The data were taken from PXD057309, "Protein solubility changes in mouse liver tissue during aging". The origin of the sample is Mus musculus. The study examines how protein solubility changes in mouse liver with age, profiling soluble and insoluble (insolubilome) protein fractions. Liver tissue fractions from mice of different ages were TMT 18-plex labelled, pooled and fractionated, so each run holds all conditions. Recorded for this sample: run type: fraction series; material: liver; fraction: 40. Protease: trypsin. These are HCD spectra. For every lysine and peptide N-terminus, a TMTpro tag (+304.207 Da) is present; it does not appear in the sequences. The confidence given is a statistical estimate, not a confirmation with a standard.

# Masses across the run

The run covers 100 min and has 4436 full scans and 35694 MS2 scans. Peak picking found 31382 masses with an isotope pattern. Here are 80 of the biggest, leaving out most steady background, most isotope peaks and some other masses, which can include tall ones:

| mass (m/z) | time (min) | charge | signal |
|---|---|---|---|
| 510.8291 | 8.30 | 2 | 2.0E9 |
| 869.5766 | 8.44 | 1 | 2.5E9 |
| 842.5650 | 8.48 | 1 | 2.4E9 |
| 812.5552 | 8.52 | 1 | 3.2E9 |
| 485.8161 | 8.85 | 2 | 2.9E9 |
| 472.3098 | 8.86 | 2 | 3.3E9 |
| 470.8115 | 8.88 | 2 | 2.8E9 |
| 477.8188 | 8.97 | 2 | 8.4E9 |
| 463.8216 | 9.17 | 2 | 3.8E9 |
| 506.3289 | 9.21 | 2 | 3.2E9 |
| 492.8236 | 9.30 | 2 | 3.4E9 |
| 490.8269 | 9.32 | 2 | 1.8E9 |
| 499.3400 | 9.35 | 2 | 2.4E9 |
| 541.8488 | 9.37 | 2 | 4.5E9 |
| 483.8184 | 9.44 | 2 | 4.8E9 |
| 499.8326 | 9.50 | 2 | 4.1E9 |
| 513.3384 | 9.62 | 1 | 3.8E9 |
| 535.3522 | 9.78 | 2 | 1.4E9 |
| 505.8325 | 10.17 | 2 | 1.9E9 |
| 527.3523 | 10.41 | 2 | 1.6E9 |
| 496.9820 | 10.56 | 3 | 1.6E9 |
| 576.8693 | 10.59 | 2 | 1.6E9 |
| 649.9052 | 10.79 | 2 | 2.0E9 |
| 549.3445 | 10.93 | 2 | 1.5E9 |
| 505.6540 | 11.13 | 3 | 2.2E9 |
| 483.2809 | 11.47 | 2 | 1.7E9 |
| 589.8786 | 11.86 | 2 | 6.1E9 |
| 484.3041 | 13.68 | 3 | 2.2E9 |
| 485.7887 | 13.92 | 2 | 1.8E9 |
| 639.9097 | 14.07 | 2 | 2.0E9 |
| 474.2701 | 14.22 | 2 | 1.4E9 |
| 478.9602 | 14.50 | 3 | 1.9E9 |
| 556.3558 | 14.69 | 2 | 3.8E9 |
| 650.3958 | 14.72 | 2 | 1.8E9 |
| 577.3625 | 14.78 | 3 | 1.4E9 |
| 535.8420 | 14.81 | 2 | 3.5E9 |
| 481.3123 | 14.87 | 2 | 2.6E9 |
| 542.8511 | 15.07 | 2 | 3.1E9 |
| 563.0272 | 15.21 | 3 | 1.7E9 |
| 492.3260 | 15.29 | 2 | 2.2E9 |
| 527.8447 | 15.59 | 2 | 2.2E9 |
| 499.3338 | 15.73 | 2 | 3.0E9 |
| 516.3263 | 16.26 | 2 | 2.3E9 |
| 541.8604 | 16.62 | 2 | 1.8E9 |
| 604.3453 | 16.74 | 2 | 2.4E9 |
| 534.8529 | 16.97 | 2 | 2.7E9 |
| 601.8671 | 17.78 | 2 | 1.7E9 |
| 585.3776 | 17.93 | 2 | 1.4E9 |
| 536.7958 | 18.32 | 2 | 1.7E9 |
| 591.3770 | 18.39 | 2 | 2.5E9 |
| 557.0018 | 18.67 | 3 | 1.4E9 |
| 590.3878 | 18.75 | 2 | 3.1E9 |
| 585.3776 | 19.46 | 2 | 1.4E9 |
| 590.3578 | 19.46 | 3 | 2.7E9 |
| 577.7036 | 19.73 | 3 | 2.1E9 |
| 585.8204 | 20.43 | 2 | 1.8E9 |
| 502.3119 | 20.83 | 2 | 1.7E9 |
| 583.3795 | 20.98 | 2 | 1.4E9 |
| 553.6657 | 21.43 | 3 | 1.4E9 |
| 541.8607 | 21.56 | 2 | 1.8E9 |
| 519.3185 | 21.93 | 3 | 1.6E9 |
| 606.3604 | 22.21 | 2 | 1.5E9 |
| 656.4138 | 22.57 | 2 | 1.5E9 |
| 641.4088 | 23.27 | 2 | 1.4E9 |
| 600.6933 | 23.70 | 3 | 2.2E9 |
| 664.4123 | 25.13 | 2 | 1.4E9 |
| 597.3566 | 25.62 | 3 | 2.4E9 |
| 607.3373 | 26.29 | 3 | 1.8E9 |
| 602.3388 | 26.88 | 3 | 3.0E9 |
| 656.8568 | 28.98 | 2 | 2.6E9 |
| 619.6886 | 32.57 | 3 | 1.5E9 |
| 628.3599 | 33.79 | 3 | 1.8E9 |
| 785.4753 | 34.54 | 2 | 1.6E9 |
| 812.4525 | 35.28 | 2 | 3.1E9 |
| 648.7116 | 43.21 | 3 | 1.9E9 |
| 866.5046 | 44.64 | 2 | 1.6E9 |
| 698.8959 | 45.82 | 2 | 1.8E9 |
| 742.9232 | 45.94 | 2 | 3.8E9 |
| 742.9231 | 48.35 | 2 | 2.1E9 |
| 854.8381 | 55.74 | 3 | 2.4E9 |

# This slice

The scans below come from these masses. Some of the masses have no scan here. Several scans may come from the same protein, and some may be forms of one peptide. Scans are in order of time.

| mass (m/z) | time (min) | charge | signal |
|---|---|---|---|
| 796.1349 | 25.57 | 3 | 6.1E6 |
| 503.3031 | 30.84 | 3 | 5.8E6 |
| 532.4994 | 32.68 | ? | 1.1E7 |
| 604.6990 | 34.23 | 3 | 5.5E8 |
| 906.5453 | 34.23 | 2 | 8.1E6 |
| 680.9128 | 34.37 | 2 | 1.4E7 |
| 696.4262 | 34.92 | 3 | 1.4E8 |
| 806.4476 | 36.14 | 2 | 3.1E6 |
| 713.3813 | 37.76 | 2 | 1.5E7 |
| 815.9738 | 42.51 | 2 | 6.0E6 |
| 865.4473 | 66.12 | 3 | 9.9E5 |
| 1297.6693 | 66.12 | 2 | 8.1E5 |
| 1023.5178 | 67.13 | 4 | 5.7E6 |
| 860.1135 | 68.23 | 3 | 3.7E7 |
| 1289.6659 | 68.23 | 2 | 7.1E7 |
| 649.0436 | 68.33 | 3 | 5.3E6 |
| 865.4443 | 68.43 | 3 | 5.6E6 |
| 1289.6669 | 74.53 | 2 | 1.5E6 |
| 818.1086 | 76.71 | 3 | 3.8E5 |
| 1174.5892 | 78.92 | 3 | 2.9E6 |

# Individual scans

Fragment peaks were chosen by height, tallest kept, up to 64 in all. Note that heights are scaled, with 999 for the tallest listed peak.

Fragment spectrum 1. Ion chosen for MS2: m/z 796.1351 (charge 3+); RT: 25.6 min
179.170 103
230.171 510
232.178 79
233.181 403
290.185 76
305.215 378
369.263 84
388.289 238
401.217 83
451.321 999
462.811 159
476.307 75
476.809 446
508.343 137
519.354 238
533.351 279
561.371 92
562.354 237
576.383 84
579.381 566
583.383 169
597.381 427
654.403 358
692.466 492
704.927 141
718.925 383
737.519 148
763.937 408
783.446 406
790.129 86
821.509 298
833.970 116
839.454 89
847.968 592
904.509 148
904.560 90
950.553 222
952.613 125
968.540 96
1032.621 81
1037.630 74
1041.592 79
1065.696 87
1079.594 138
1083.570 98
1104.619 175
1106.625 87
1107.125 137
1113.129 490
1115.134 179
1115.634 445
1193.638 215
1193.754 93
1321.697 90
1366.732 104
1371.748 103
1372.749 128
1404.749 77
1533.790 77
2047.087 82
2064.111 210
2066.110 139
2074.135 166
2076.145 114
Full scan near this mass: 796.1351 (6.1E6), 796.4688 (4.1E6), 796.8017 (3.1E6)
Assigned peaks: {"305.215": "intact tag", "369.263": "b1++", "451.321": "y1", "476.809": "b3++", "533.351": "b4++", "561.371": "y2-H2O", "562.354": "y2-NH3", "579.381": "y2", "597.381": "b5++", "654.403": "b6++", "692.466": "y3", "718.925": "b7++", "737.519": "b1", "783.446": "b8++", "790.129": "parent-H2O+++", "821.509": "y4", "839.454": "b9-NH3++", "847.968": "b9++", "904.509": "b10++", "950.553": "y5", "952.613": "b3", "968.540": "b11++", "1065.696": "b4", "1079.594": "y6", "1193.638": "y7", "1193.754": "b5", "1321.697": "y8"}
Top hit: KSQLQNEEELQK - secure
Source protein: Cytochrome P450 4A14 (Cyp4a14, O35728)

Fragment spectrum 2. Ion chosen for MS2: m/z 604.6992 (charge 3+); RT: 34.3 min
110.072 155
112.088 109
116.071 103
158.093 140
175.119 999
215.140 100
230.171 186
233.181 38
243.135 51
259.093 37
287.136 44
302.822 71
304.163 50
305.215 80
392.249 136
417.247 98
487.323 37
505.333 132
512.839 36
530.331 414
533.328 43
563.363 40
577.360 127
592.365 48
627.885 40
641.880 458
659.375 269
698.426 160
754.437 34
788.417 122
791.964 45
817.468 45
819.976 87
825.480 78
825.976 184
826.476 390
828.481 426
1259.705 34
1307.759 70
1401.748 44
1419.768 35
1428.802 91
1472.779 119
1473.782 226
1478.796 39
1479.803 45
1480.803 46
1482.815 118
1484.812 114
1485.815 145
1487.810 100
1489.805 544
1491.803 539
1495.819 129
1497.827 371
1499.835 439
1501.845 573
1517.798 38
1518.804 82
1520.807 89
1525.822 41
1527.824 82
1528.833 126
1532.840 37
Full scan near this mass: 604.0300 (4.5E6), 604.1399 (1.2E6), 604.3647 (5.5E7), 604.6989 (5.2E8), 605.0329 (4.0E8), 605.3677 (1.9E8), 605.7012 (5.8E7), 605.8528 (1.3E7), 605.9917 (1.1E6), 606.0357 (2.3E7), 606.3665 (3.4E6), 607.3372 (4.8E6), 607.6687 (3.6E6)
Assigned peaks: {"112.088": "Imm-R-NH3", "158.093": "y1-NH3", "175.119": "y1", "287.136": "y2-NH3", "304.163": "y2", "305.215": "intact tag", "392.249": "b1", "417.247": "y3", "487.323": "b2-H2O", "505.333": "b2", "512.839": "b4++", "530.331": "y4", "577.360": "b5++", "592.365": "b3", "641.880": "b6++", "659.375": "y5", "698.426": "b7++", "788.417": "y6", "1307.759": "y8"}
Top hit: SISKEEILER - secure
Source protein: Peroxisomal bifunctional enzyme (Ehhadh, Q9DBM2)

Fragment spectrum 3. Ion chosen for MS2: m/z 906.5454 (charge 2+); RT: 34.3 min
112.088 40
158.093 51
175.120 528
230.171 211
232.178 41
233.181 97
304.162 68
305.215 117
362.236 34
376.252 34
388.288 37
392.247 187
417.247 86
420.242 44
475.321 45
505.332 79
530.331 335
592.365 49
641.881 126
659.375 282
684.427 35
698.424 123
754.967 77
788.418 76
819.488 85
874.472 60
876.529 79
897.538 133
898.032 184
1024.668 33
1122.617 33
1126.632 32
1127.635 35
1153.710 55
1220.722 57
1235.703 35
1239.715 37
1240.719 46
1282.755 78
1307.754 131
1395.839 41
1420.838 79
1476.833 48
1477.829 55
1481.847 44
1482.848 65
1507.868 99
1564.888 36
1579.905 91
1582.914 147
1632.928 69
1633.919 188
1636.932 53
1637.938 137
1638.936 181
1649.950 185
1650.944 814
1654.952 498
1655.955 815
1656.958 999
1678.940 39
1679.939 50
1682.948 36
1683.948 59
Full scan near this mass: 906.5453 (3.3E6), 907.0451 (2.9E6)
Same neutral mass as scan 2, in a different charge state and at about the same time. Recurring here: that scan's b7++, y1, y2, y3, y4, y5, y6 and y8.
Assigned peaks: {"112.088": "Imm-R-NH3", "158.093": "y1-NH3", "175.120": "y1", "304.162": "y2", "305.215": "intact tag", "392.247": "b1", "417.247": "y3", "505.332": "b2", "530.331": "y4", "592.365": "b3", "641.881": "b6++", "659.375": "y5", "698.424": "b7++", "754.967": "b8++", "788.418": "y6", "819.488": "b9++", "897.538": "parent-H2O++", "898.032": "parent-NH3++", "1024.668": "b4", "1153.710": "b5", "1220.722": "y7", "1282.755": "b6", "1307.754": "y8", "1395.839": "b7", "1420.838": "y9"}
Top hit: SISKEEILER - secure
Source protein: Peroxisomal bifunctional enzyme (Ehhadh, Q9DBM2)

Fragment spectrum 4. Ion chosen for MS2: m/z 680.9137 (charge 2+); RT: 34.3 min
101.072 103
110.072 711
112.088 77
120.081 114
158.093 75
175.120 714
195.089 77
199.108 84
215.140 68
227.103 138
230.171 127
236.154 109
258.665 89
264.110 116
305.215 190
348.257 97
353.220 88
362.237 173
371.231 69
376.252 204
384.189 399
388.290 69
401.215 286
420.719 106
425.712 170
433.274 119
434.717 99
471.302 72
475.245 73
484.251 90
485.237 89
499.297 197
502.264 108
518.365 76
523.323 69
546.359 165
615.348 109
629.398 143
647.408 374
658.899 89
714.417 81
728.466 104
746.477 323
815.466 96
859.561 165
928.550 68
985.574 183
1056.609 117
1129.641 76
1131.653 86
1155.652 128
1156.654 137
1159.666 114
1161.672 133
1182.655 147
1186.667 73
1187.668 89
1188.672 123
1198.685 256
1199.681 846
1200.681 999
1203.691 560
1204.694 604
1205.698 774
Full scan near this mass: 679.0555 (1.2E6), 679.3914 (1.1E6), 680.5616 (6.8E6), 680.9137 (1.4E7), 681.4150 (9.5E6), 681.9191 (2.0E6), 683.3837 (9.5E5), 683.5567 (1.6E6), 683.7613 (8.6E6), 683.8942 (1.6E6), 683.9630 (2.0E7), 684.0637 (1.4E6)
Assigned peaks: {"112.088": "Imm-R-NH3", "158.093": "y1-NH3", "175.120": "y1", "305.215": "intact tag", "348.257": "a1", "371.231": "int. GLTV", "376.252": "b1", "384.189": "y3-NH3", "401.215": "y3", "433.274": "b2", "484.251": "y4-H2O", "485.237": "y4-NH3", "502.264": "y4", "518.365": "a3", "546.359": "b3", "615.348": "y5", "629.398": "b4-H2O", "647.408": "b4", "714.417": "y6", "728.466": "b5-H2O", "746.477": "b5", "815.466": "y7", "859.561": "b6", "928.550": "y8", "985.574": "y9"}
Top hit: AGLTVITPER - secure
Source protein: Arf-GAP with dual PH domain-containing protein 2 (Adap2, Q8R2V5)

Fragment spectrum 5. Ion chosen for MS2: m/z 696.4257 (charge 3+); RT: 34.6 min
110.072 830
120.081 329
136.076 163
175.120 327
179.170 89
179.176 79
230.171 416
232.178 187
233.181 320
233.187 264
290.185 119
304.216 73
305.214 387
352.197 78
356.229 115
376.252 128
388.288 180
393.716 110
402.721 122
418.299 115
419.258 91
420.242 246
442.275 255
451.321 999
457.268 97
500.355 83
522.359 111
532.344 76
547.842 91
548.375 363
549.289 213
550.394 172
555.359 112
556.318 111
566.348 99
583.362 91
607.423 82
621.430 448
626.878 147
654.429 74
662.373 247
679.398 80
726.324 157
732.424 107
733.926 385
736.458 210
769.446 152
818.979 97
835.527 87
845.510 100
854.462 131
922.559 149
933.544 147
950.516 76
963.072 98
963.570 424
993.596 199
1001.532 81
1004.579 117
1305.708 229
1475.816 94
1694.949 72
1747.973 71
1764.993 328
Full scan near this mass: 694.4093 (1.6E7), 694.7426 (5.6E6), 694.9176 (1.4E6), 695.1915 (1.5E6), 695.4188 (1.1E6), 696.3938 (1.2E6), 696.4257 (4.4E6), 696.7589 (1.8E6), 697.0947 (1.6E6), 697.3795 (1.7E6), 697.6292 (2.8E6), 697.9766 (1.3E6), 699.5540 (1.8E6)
Assigned peaks: {"305.214": "intact tag", "420.242": "b1", "451.321": "y1", "547.842": "b4++", "549.289": "b2", "550.394": "y2", "583.362": "b5++", "621.430": "y3", "626.878": "b6++", "662.373": "b3", "733.926": "b8++", "736.458": "y4", "769.446": "b9++", "818.979": "b10++", "835.527": "y5", "922.559": "y6", "993.596": "y7"}
Top hit: DELKASVDAVK - secure
Source protein: Collagen alpha-1(VI) chain (Col6a1, Q04857)

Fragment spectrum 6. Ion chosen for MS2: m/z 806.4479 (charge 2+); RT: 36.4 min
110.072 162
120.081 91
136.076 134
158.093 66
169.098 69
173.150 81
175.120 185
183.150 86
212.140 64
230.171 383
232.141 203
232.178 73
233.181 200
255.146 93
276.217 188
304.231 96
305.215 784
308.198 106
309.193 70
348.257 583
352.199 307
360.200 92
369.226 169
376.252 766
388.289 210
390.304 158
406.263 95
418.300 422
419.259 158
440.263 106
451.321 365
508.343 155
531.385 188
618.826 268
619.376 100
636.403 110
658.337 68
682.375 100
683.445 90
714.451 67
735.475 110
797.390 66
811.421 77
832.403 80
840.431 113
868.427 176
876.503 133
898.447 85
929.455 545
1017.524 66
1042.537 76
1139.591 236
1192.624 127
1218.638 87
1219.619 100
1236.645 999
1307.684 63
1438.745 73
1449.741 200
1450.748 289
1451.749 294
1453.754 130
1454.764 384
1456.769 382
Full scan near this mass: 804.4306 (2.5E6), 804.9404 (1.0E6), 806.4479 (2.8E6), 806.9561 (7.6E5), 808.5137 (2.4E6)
Assigned peaks: {"158.093": "y1-NH3", "175.120": "y1", "255.146": "y2-NH3", "305.215": "intact tag", "308.198": "int. PPL", "348.257": "a1", "352.199": "y3-NH3", "369.226": "y3", "376.252": "b1", "440.263": "y4", "618.826": "y12++", "658.337": "y6", "683.445": "b4", "832.403": "y8", "929.455": "y9", "1042.537": "y10", "1139.591": "y11", "1218.638": "y12-H2O", "1219.619": "y12-NH3", "1236.645": "y12"}
Top hit: APPLPSSSMAPPR - secure
Source protein: Isoform D of Cytosolic acyl coenzyme A thioester hydrolase (Acot7, Q91V12-4)

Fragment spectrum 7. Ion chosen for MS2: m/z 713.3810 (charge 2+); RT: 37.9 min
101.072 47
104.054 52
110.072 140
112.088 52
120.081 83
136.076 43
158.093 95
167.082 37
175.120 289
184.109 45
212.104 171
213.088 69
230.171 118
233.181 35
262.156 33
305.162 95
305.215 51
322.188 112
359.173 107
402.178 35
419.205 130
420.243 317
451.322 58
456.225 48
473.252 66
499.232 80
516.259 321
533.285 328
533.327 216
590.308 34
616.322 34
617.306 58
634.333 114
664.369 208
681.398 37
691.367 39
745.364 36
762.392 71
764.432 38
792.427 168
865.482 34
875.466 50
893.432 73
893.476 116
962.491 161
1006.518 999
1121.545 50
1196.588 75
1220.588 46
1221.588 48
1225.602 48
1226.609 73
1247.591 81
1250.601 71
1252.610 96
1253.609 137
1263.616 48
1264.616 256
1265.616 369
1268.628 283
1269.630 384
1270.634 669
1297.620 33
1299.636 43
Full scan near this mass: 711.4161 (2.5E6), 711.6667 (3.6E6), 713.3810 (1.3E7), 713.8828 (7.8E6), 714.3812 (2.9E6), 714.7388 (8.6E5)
Assigned peaks: {"101.072": "Imm-Q", "104.054": "Imm-M", "112.088": "Imm-R-NH3", "120.081": "Imm-F", "158.093": "y1-NH3", "175.120": "y1", "184.109": "int. PN-CO", "212.104": "int. PN", "305.162": "y2-NH3", "305.215": "intact tag", "322.188": "y2", "359.173": "int. PNF", "419.205": "y3-NH3", "420.243": "b1", "516.259": "y4-NH3", "533.285": "y4", "533.327": "b2", "616.322": "y5-H2O", "617.306": "y5-NH3", "634.333": "y5", "664.369": "b3", "745.364": "y6-NH3", "762.392": "y6", "764.432": "a4", "792.427": "b4", "865.482": "a5", "875.466": "b5-H2O", "893.432": "y7", "893.476": "b5", "1006.518": "y8"}
Top hit: DLMQTPNFR - secure
Source protein: Glycerol-3-phosphate dehydrogenase [NAD(+)], cytoplasmic (Gpd1, P13707)

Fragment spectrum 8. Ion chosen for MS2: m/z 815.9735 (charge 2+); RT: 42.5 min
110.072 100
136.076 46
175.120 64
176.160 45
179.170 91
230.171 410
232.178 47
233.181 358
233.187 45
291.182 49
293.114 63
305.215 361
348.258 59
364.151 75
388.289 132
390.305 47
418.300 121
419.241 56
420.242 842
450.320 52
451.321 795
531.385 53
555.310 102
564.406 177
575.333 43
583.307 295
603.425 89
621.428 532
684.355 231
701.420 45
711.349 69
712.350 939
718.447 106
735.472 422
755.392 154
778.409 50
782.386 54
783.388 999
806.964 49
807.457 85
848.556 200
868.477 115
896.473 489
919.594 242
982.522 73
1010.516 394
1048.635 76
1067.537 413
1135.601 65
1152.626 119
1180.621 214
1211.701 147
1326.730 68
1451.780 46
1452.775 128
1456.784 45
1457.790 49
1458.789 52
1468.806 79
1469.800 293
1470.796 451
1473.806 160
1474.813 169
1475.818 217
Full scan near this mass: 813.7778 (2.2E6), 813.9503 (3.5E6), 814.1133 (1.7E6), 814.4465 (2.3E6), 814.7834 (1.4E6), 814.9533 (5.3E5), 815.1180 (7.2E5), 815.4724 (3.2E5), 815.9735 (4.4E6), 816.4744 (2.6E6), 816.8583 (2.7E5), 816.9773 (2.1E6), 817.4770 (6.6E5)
Assigned peaks: {"136.076": "Imm-Y", "293.114": "int. YE", "305.215": "intact tag", "364.151": "int. YEA", "420.242": "b1", "451.321": "y1", "555.310": "a2", "564.406": "y2", "583.307": "b2", "621.428": "y3", "684.355": "a3", "712.350": "b3", "718.447": "y4-NH3", "735.472": "y4", "755.392": "a4", "783.388": "b4", "806.964": "parent-H2O++", "807.457": "parent-NH3++", "848.556": "y5", "868.477": "a5", "896.473": "b5", "919.594": "y6", "982.522": "a6", "1010.516": "b6", "1048.635": "y7", "1067.537": "b7", "1152.626": "a8", "1180.621": "b8", "1211.701": "y8"}
Top hit: DYEALNGLK - secure
Source protein: Chitinase-like protein 3 (Chil3, O35744) (or a close relative)

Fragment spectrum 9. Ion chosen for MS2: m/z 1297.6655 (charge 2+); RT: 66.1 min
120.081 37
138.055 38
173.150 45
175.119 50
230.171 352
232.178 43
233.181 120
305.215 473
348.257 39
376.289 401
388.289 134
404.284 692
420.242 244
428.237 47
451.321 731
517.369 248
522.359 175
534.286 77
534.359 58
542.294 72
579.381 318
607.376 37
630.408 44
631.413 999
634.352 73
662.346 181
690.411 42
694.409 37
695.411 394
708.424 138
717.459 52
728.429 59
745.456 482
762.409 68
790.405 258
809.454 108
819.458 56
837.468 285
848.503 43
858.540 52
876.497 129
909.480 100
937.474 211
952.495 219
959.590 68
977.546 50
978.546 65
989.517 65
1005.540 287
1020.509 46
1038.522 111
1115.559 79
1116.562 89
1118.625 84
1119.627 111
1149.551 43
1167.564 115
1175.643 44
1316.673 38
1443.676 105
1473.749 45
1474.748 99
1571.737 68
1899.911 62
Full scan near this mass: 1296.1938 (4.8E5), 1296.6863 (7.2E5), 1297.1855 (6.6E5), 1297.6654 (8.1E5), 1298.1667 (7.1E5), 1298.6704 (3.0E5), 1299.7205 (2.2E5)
Assigned peaks: {"120.081": "Imm-F", "305.215": "intact tag", "420.242": "b1", "451.321": "y1", "534.286": "b3", "534.359": "y2-CH4SO", "631.413": "y3-CH4SO", "634.352": "a4", "662.346": "b4", "695.411": "y3", "745.456": "y4-CH4SO", "762.409": "a5", "790.405": "b5", "809.454": "y4", "858.540": "y5-CH4SO", "909.480": "a6", "937.474": "b6", "959.590": "y6-CH4SO", "1020.509": "b7-H2O", "1038.522": "b7", "1149.551": "b8-H2O", "1167.564": "b8", "1443.676": "b10", "1571.737": "b11", "1899.911": "b14"}
Top hit: DGGQQFTEEFQTLNPM[Oxidation]K - secure
Source protein: Maleylacetoacetate isomerase (Gstz1, Q9WVL0)

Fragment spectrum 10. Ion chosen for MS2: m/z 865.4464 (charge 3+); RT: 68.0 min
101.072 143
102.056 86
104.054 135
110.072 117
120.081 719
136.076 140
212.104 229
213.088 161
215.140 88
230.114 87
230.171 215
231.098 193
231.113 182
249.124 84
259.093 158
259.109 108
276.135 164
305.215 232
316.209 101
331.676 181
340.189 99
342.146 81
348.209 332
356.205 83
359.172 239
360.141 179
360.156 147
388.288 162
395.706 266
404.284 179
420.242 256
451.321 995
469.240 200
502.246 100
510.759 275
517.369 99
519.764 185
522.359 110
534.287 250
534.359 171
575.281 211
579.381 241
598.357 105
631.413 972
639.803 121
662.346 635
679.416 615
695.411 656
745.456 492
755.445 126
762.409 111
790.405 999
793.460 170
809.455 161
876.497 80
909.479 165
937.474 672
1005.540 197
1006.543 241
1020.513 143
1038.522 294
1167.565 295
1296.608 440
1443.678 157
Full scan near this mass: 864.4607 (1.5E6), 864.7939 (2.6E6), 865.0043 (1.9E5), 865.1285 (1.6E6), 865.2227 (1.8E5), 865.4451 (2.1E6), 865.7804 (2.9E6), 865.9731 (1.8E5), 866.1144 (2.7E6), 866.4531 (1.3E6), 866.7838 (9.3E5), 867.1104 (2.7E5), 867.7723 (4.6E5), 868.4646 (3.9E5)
The same neutral mass as scan 9, in a different charge state, but 2 min later. Shared peaks include scan 9's b5, b6, b7, b8, b10, y1, y3 and y4.
Assigned peaks: {"101.072": "Imm-Q", "102.056": "Imm-E", "104.054": "Imm-M", "120.081": "Imm-F", "212.104": "int. NP", "213.088": "int. TE-H2O", "215.140": "int. TL", "230.114": "int. QT", "231.098": "int. TE", "231.113": "int. FT-H2O", "249.124": "int. FT", "259.093": "int. EE", "276.135": "int. QF", "305.215": "intact tag", "316.209": "y3-CH4SO++", "348.209": "y3++", "360.141": "int. TEE", "420.242": "b1", "451.321": "y1", "534.287": "b3", "534.359": "y2-CH4SO", "598.357": "y2", "631.413": "y3-CH4SO", "662.346": "b4", "695.411": "y3", "745.456": "y4-CH4SO", "762.409": "a5", "790.405": "b5", "809.455": "y4", "909.479": "a6", "937.474": "b6", "1020.513": "b7-H2O", "1038.522": "b7", "1167.565": "b8", "1296.608": "b9", "1443.678": "b10"}
Top hit: DGGQQFTEEFQTLNPM[Oxidation]K - secure
Source protein: Maleylacetoacetate isomerase (Gstz1, Q9WVL0)

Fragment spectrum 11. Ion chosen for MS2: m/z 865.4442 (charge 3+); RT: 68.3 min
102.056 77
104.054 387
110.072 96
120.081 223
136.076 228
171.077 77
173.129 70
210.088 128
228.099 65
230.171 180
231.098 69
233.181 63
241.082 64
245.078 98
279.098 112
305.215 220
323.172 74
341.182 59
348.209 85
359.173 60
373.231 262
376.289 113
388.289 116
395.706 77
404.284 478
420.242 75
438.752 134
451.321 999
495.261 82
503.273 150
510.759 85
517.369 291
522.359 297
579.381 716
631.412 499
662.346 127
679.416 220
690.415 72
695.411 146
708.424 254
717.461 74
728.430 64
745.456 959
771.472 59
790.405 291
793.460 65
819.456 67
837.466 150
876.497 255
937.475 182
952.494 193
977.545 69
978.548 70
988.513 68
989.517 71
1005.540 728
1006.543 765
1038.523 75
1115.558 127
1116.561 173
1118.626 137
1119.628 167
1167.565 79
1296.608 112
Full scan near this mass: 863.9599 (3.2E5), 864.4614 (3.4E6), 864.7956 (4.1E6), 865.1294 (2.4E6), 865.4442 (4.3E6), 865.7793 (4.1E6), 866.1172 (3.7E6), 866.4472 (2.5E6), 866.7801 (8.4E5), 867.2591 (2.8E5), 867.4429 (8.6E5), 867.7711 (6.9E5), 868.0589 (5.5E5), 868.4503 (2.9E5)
The same neutral mass as scan 9, in a different charge state, but 2 min later. The peaks in common include that scan's b1, b4, b5, b6, b7, b8, y1 and y3.
Assigned peaks: {"102.056": "Imm-E", "104.054": "Imm-M", "120.081": "Imm-F", "305.215": "intact tag", "348.209": "y3++", "420.242": "b1", "451.321": "y1", "631.412": "y3-CH4SO", "662.346": "b4", "695.411": "y3", "745.456": "y4-CH4SO", "790.405": "b5", "937.475": "b6", "1038.523": "b7", "1167.565": "b8", "1296.608": "b9"}
Top hit: DGGQQFTEEFQTLNPM[Oxidation]K - secure
Source protein: Maleylacetoacetate isomerase (Gstz1, Q9WVL0)

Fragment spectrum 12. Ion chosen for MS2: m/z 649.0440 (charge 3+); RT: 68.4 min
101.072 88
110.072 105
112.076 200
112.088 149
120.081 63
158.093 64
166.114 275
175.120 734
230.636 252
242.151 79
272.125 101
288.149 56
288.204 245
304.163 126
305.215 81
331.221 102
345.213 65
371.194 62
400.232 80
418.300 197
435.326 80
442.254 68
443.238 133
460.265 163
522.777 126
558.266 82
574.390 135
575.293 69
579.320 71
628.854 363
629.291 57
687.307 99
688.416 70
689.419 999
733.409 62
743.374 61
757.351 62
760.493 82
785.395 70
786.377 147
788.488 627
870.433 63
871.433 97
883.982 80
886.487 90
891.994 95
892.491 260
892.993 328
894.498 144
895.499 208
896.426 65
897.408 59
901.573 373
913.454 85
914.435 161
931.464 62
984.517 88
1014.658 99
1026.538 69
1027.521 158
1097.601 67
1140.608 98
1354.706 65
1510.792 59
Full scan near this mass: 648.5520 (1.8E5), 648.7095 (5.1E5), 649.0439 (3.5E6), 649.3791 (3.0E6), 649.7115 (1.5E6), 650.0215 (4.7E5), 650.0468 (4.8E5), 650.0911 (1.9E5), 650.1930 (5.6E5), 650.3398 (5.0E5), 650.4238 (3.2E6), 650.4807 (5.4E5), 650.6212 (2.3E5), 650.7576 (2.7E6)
Assigned peaks: none made
Top hit: unidentified

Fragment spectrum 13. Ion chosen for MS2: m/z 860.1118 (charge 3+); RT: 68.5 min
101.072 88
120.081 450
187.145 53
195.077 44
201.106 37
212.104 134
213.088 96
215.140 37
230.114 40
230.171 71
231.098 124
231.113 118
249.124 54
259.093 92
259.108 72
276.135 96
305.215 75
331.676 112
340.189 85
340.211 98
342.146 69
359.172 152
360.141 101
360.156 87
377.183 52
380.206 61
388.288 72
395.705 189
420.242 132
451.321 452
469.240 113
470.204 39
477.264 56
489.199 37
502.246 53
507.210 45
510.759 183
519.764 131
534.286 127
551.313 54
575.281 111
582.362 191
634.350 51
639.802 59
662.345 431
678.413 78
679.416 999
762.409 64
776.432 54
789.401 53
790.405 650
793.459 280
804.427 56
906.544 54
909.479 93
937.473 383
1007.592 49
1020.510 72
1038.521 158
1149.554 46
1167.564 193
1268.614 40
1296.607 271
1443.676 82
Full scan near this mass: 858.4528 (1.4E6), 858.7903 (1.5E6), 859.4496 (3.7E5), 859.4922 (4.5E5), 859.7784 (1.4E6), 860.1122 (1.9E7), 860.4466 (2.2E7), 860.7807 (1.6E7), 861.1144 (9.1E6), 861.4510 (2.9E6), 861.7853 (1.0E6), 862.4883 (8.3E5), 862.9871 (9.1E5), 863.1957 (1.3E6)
Relative to scan 11, this peptide measures about 16.00 Da lighter. Shared peaks include that scan's b1, b4, b5, b6, b7, b8, b9 and y1. Moved by the same mass, divided by the ion's charge: that scan's y3 to 679.416, y3++ to 340.211.
Assigned peaks: {"101.072": "Imm-Q", "120.081": "Imm-F", "187.145": "int. TL-CO", "212.104": "int. NP", "213.088": "int. TE-H2O", "215.140": "int. TL", "230.114": "int. QT", "231.098": "int. TE", "231.113": "int. FT-H2O", "249.124": "int. FT", "259.093": "int. EE", "276.135": "int. QF", "305.215": "intact tag", "340.211": "y3++", "359.172": "int. QFT-H2O", "360.141": "int. TEE", "377.183": "int. QFT", "420.242": "b1", "451.321": "y1", "477.264": "b2", "507.210": "int. FTEE", "534.286": "b3", "582.362": "y2", "634.350": "a4", "662.345": "b4", "679.416": "y3", "762.409": "a5", "776.432": "y4-NH3", "790.405": "b5", "793.459": "y4", "906.544": "y5", "909.479": "a6", "937.473": "b6", "1007.592": "y6", "1020.510": "b7-H2O", "1038.521": "b7", "1149.554": "b8-H2O", "1167.564": "b8", "1268.614": "a9", "1296.607": "b9", "1443.676": "b10"}
Top hit: DGGQQFTEEFQTLNPMK - secure
Source protein: Maleylacetoacetate isomerase (Gstz1, Q9WVL0)

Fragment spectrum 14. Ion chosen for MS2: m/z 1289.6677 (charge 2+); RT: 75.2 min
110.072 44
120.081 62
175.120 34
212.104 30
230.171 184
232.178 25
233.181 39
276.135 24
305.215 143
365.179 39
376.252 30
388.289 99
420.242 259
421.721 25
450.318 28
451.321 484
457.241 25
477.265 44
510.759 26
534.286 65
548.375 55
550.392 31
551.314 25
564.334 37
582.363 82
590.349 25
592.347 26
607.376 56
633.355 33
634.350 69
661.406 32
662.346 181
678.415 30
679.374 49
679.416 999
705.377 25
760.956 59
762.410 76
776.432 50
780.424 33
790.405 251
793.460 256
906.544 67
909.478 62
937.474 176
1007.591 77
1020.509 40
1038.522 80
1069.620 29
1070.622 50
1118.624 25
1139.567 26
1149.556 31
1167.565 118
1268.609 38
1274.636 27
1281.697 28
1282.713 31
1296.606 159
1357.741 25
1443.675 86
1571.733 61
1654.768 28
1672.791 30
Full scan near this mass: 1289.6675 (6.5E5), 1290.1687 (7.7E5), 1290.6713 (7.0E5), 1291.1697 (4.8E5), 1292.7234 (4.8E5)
Same neutral mass as scan 13, at another charge, but 7 min later. The peaks in common include scan 13's b9, b10, y1, y2, y3, y4, y5 and y6.
Assigned peaks: {"120.081": "Imm-F", "212.104": "int. NP", "276.135": "int. QF", "305.215": "intact tag", "420.242": "b1", "451.321": "y1", "457.241": "int. QTLN", "477.265": "b2", "534.286": "b3", "582.363": "y2", "633.355": "y8-NH3++", "634.350": "a4", "661.406": "y3-H2O", "662.346": "b4", "679.416": "y3", "762.410": "a5", "776.432": "y4-NH3", "790.405": "b5", "793.460": "y4", "906.544": "y5", "909.478": "a6", "937.474": "b6", "1007.591": "y6", "1020.509": "b7-H2O", "1038.522": "b7", "1118.624": "y7-NH3", "1139.567": "a8", "1149.556": "b8-H2O", "1167.565": "b8", "1268.609": "a9", "1282.713": "y8", "1296.606": "b9", "1443.675": "b10", "1571.733": "b11", "1654.768": "b12-H2O", "1672.791": "b12"}
Top hit: DGGQQFTEEFQTLNPMK - secure
Source protein: Maleylacetoacetate isomerase (Gstz1, Q9WVL0)

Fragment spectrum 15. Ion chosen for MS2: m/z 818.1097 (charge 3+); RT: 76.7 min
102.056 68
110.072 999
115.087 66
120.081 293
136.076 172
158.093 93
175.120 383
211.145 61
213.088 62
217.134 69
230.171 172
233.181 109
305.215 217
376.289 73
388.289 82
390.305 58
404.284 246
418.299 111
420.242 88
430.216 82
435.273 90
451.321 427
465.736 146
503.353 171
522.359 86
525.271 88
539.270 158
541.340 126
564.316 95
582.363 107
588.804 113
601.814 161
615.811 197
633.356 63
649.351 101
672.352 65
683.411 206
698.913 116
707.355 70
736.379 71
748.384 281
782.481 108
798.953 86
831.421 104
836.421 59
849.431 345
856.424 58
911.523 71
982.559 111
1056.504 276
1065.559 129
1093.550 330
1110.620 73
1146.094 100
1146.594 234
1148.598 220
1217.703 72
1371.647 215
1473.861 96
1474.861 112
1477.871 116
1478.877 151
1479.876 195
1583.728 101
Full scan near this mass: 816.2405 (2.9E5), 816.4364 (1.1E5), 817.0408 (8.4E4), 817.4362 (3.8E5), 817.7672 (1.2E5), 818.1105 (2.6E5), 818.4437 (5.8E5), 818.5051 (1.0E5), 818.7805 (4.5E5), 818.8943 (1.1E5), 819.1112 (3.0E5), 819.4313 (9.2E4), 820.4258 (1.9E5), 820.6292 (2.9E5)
Assigned peaks: {"102.056": "Imm-E", "120.081": "Imm-F", "136.076": "Imm-Y", "158.093": "y1-NH3", "175.120": "y1", "305.215": "intact tag", "376.289": "a1", "404.284": "b1", "435.273": "y3", "503.353": "b2", "541.340": "b7++", "564.316": "y4", "698.913": "b10++", "798.953": "b12++", "856.424": "y6", "1056.504": "y8", "1371.647": "y11", "1583.728": "y13"}
Top hit: VVPIRPDLSDAEYEELFR - secure
Source protein: Gamma-glutamyl hydrolase (Ggh, Q9Z0L8)

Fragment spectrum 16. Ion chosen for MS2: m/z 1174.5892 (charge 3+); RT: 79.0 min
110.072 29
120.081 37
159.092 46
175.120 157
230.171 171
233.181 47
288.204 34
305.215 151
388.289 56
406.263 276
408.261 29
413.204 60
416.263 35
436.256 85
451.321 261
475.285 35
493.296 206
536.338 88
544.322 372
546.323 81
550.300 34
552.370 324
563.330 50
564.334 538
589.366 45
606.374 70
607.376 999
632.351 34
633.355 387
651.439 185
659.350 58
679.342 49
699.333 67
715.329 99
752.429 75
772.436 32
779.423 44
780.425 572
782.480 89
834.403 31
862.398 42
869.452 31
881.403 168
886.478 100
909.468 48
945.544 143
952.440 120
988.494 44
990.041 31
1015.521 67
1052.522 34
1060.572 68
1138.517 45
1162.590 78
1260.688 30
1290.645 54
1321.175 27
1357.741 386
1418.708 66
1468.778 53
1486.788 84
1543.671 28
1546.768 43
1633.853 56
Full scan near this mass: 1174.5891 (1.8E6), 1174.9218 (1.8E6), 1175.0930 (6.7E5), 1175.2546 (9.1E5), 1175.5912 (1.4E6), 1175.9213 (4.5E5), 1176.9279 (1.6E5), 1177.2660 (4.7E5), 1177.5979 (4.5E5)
Assigned peaks: {"120.081": "Imm-F", "159.092": "Imm-W", "175.120": "y1", "288.204": "y2", "305.215": "intact tag", "408.261": "a1", "416.263": "y3", "436.256": "b1", "544.322": "y4", "550.300": "b2", "659.350": "y5", "679.342": "b3", "772.436": "y6", "869.452": "y7-NH3", "881.403": "b5", "886.478": "y7", "952.440": "b6", "988.494": "b11++", "990.041": "y13++", "1015.521": "y8", "1052.522": "b12++", "1138.517": "b7", "1162.590": "y9", "1290.645": "y10", "1321.175": "y18++", "1418.708": "y11", "1543.671": "b10", "1546.768": "y12"}
Top hit: MNESDAWFEEKQQQFENLDQQLR - secure
Source protein: Sorting nexin-2 (Snx2, Q9CWK8)

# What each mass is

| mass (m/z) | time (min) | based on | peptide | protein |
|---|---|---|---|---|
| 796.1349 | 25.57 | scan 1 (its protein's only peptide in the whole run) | KSQLQNEEELQK | Cyp4a14 (rests on one peptide) |
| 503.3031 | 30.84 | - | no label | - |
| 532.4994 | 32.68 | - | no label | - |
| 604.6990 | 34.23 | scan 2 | SISKEEILER | Ehhadh |
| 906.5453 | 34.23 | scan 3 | SISKEEILER | Ehhadh |
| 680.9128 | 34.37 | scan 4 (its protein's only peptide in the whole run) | AGLTVITPER | Adap2 (rests on one peptide) |
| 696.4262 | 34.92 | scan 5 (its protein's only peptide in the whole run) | DELKASVDAVK | Col6a1 (rests on one peptide) |
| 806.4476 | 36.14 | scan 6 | APPLPSSSMAPPR | Acot7 |
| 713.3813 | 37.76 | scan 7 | DLMQTPNFR | Gpd1 |
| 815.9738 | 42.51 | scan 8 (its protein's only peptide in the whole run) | DYEALNGLK | Chil3 (or a close relative) (rests on one peptide) |
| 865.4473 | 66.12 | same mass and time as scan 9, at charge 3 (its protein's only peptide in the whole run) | DGGQQFTEEFQTLNPM[Oxidation]K | Gstz1 (rests on one peptide) |
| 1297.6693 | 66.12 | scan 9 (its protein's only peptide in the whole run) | DGGQQFTEEFQTLNPM[Oxidation]K | Gstz1 (rests on one peptide) |
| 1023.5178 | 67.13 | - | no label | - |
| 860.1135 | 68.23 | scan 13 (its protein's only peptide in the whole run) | DGGQQFTEEFQTLNPMK | Gstz1 (rests on one peptide) |
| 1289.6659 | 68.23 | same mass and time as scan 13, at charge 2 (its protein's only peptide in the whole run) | DGGQQFTEEFQTLNPMK | Gstz1 (rests on one peptide) |
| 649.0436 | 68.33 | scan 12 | no label | - |
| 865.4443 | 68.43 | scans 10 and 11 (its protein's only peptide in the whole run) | DGGQQFTEEFQTLNPM[Oxidation]K | Gstz1 (rests on one peptide) |
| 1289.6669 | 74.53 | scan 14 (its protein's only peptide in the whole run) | DGGQQFTEEFQTLNPMK | Gstz1 (rests on one peptide) |
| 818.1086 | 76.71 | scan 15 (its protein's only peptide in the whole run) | VVPIRPDLSDAEYEELFR | Ggh (rests on one peptide) |
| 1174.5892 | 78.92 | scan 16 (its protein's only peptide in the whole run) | MNESDAWFEEKQQQFENLDQQLR | Snx2 (rests on one peptide) |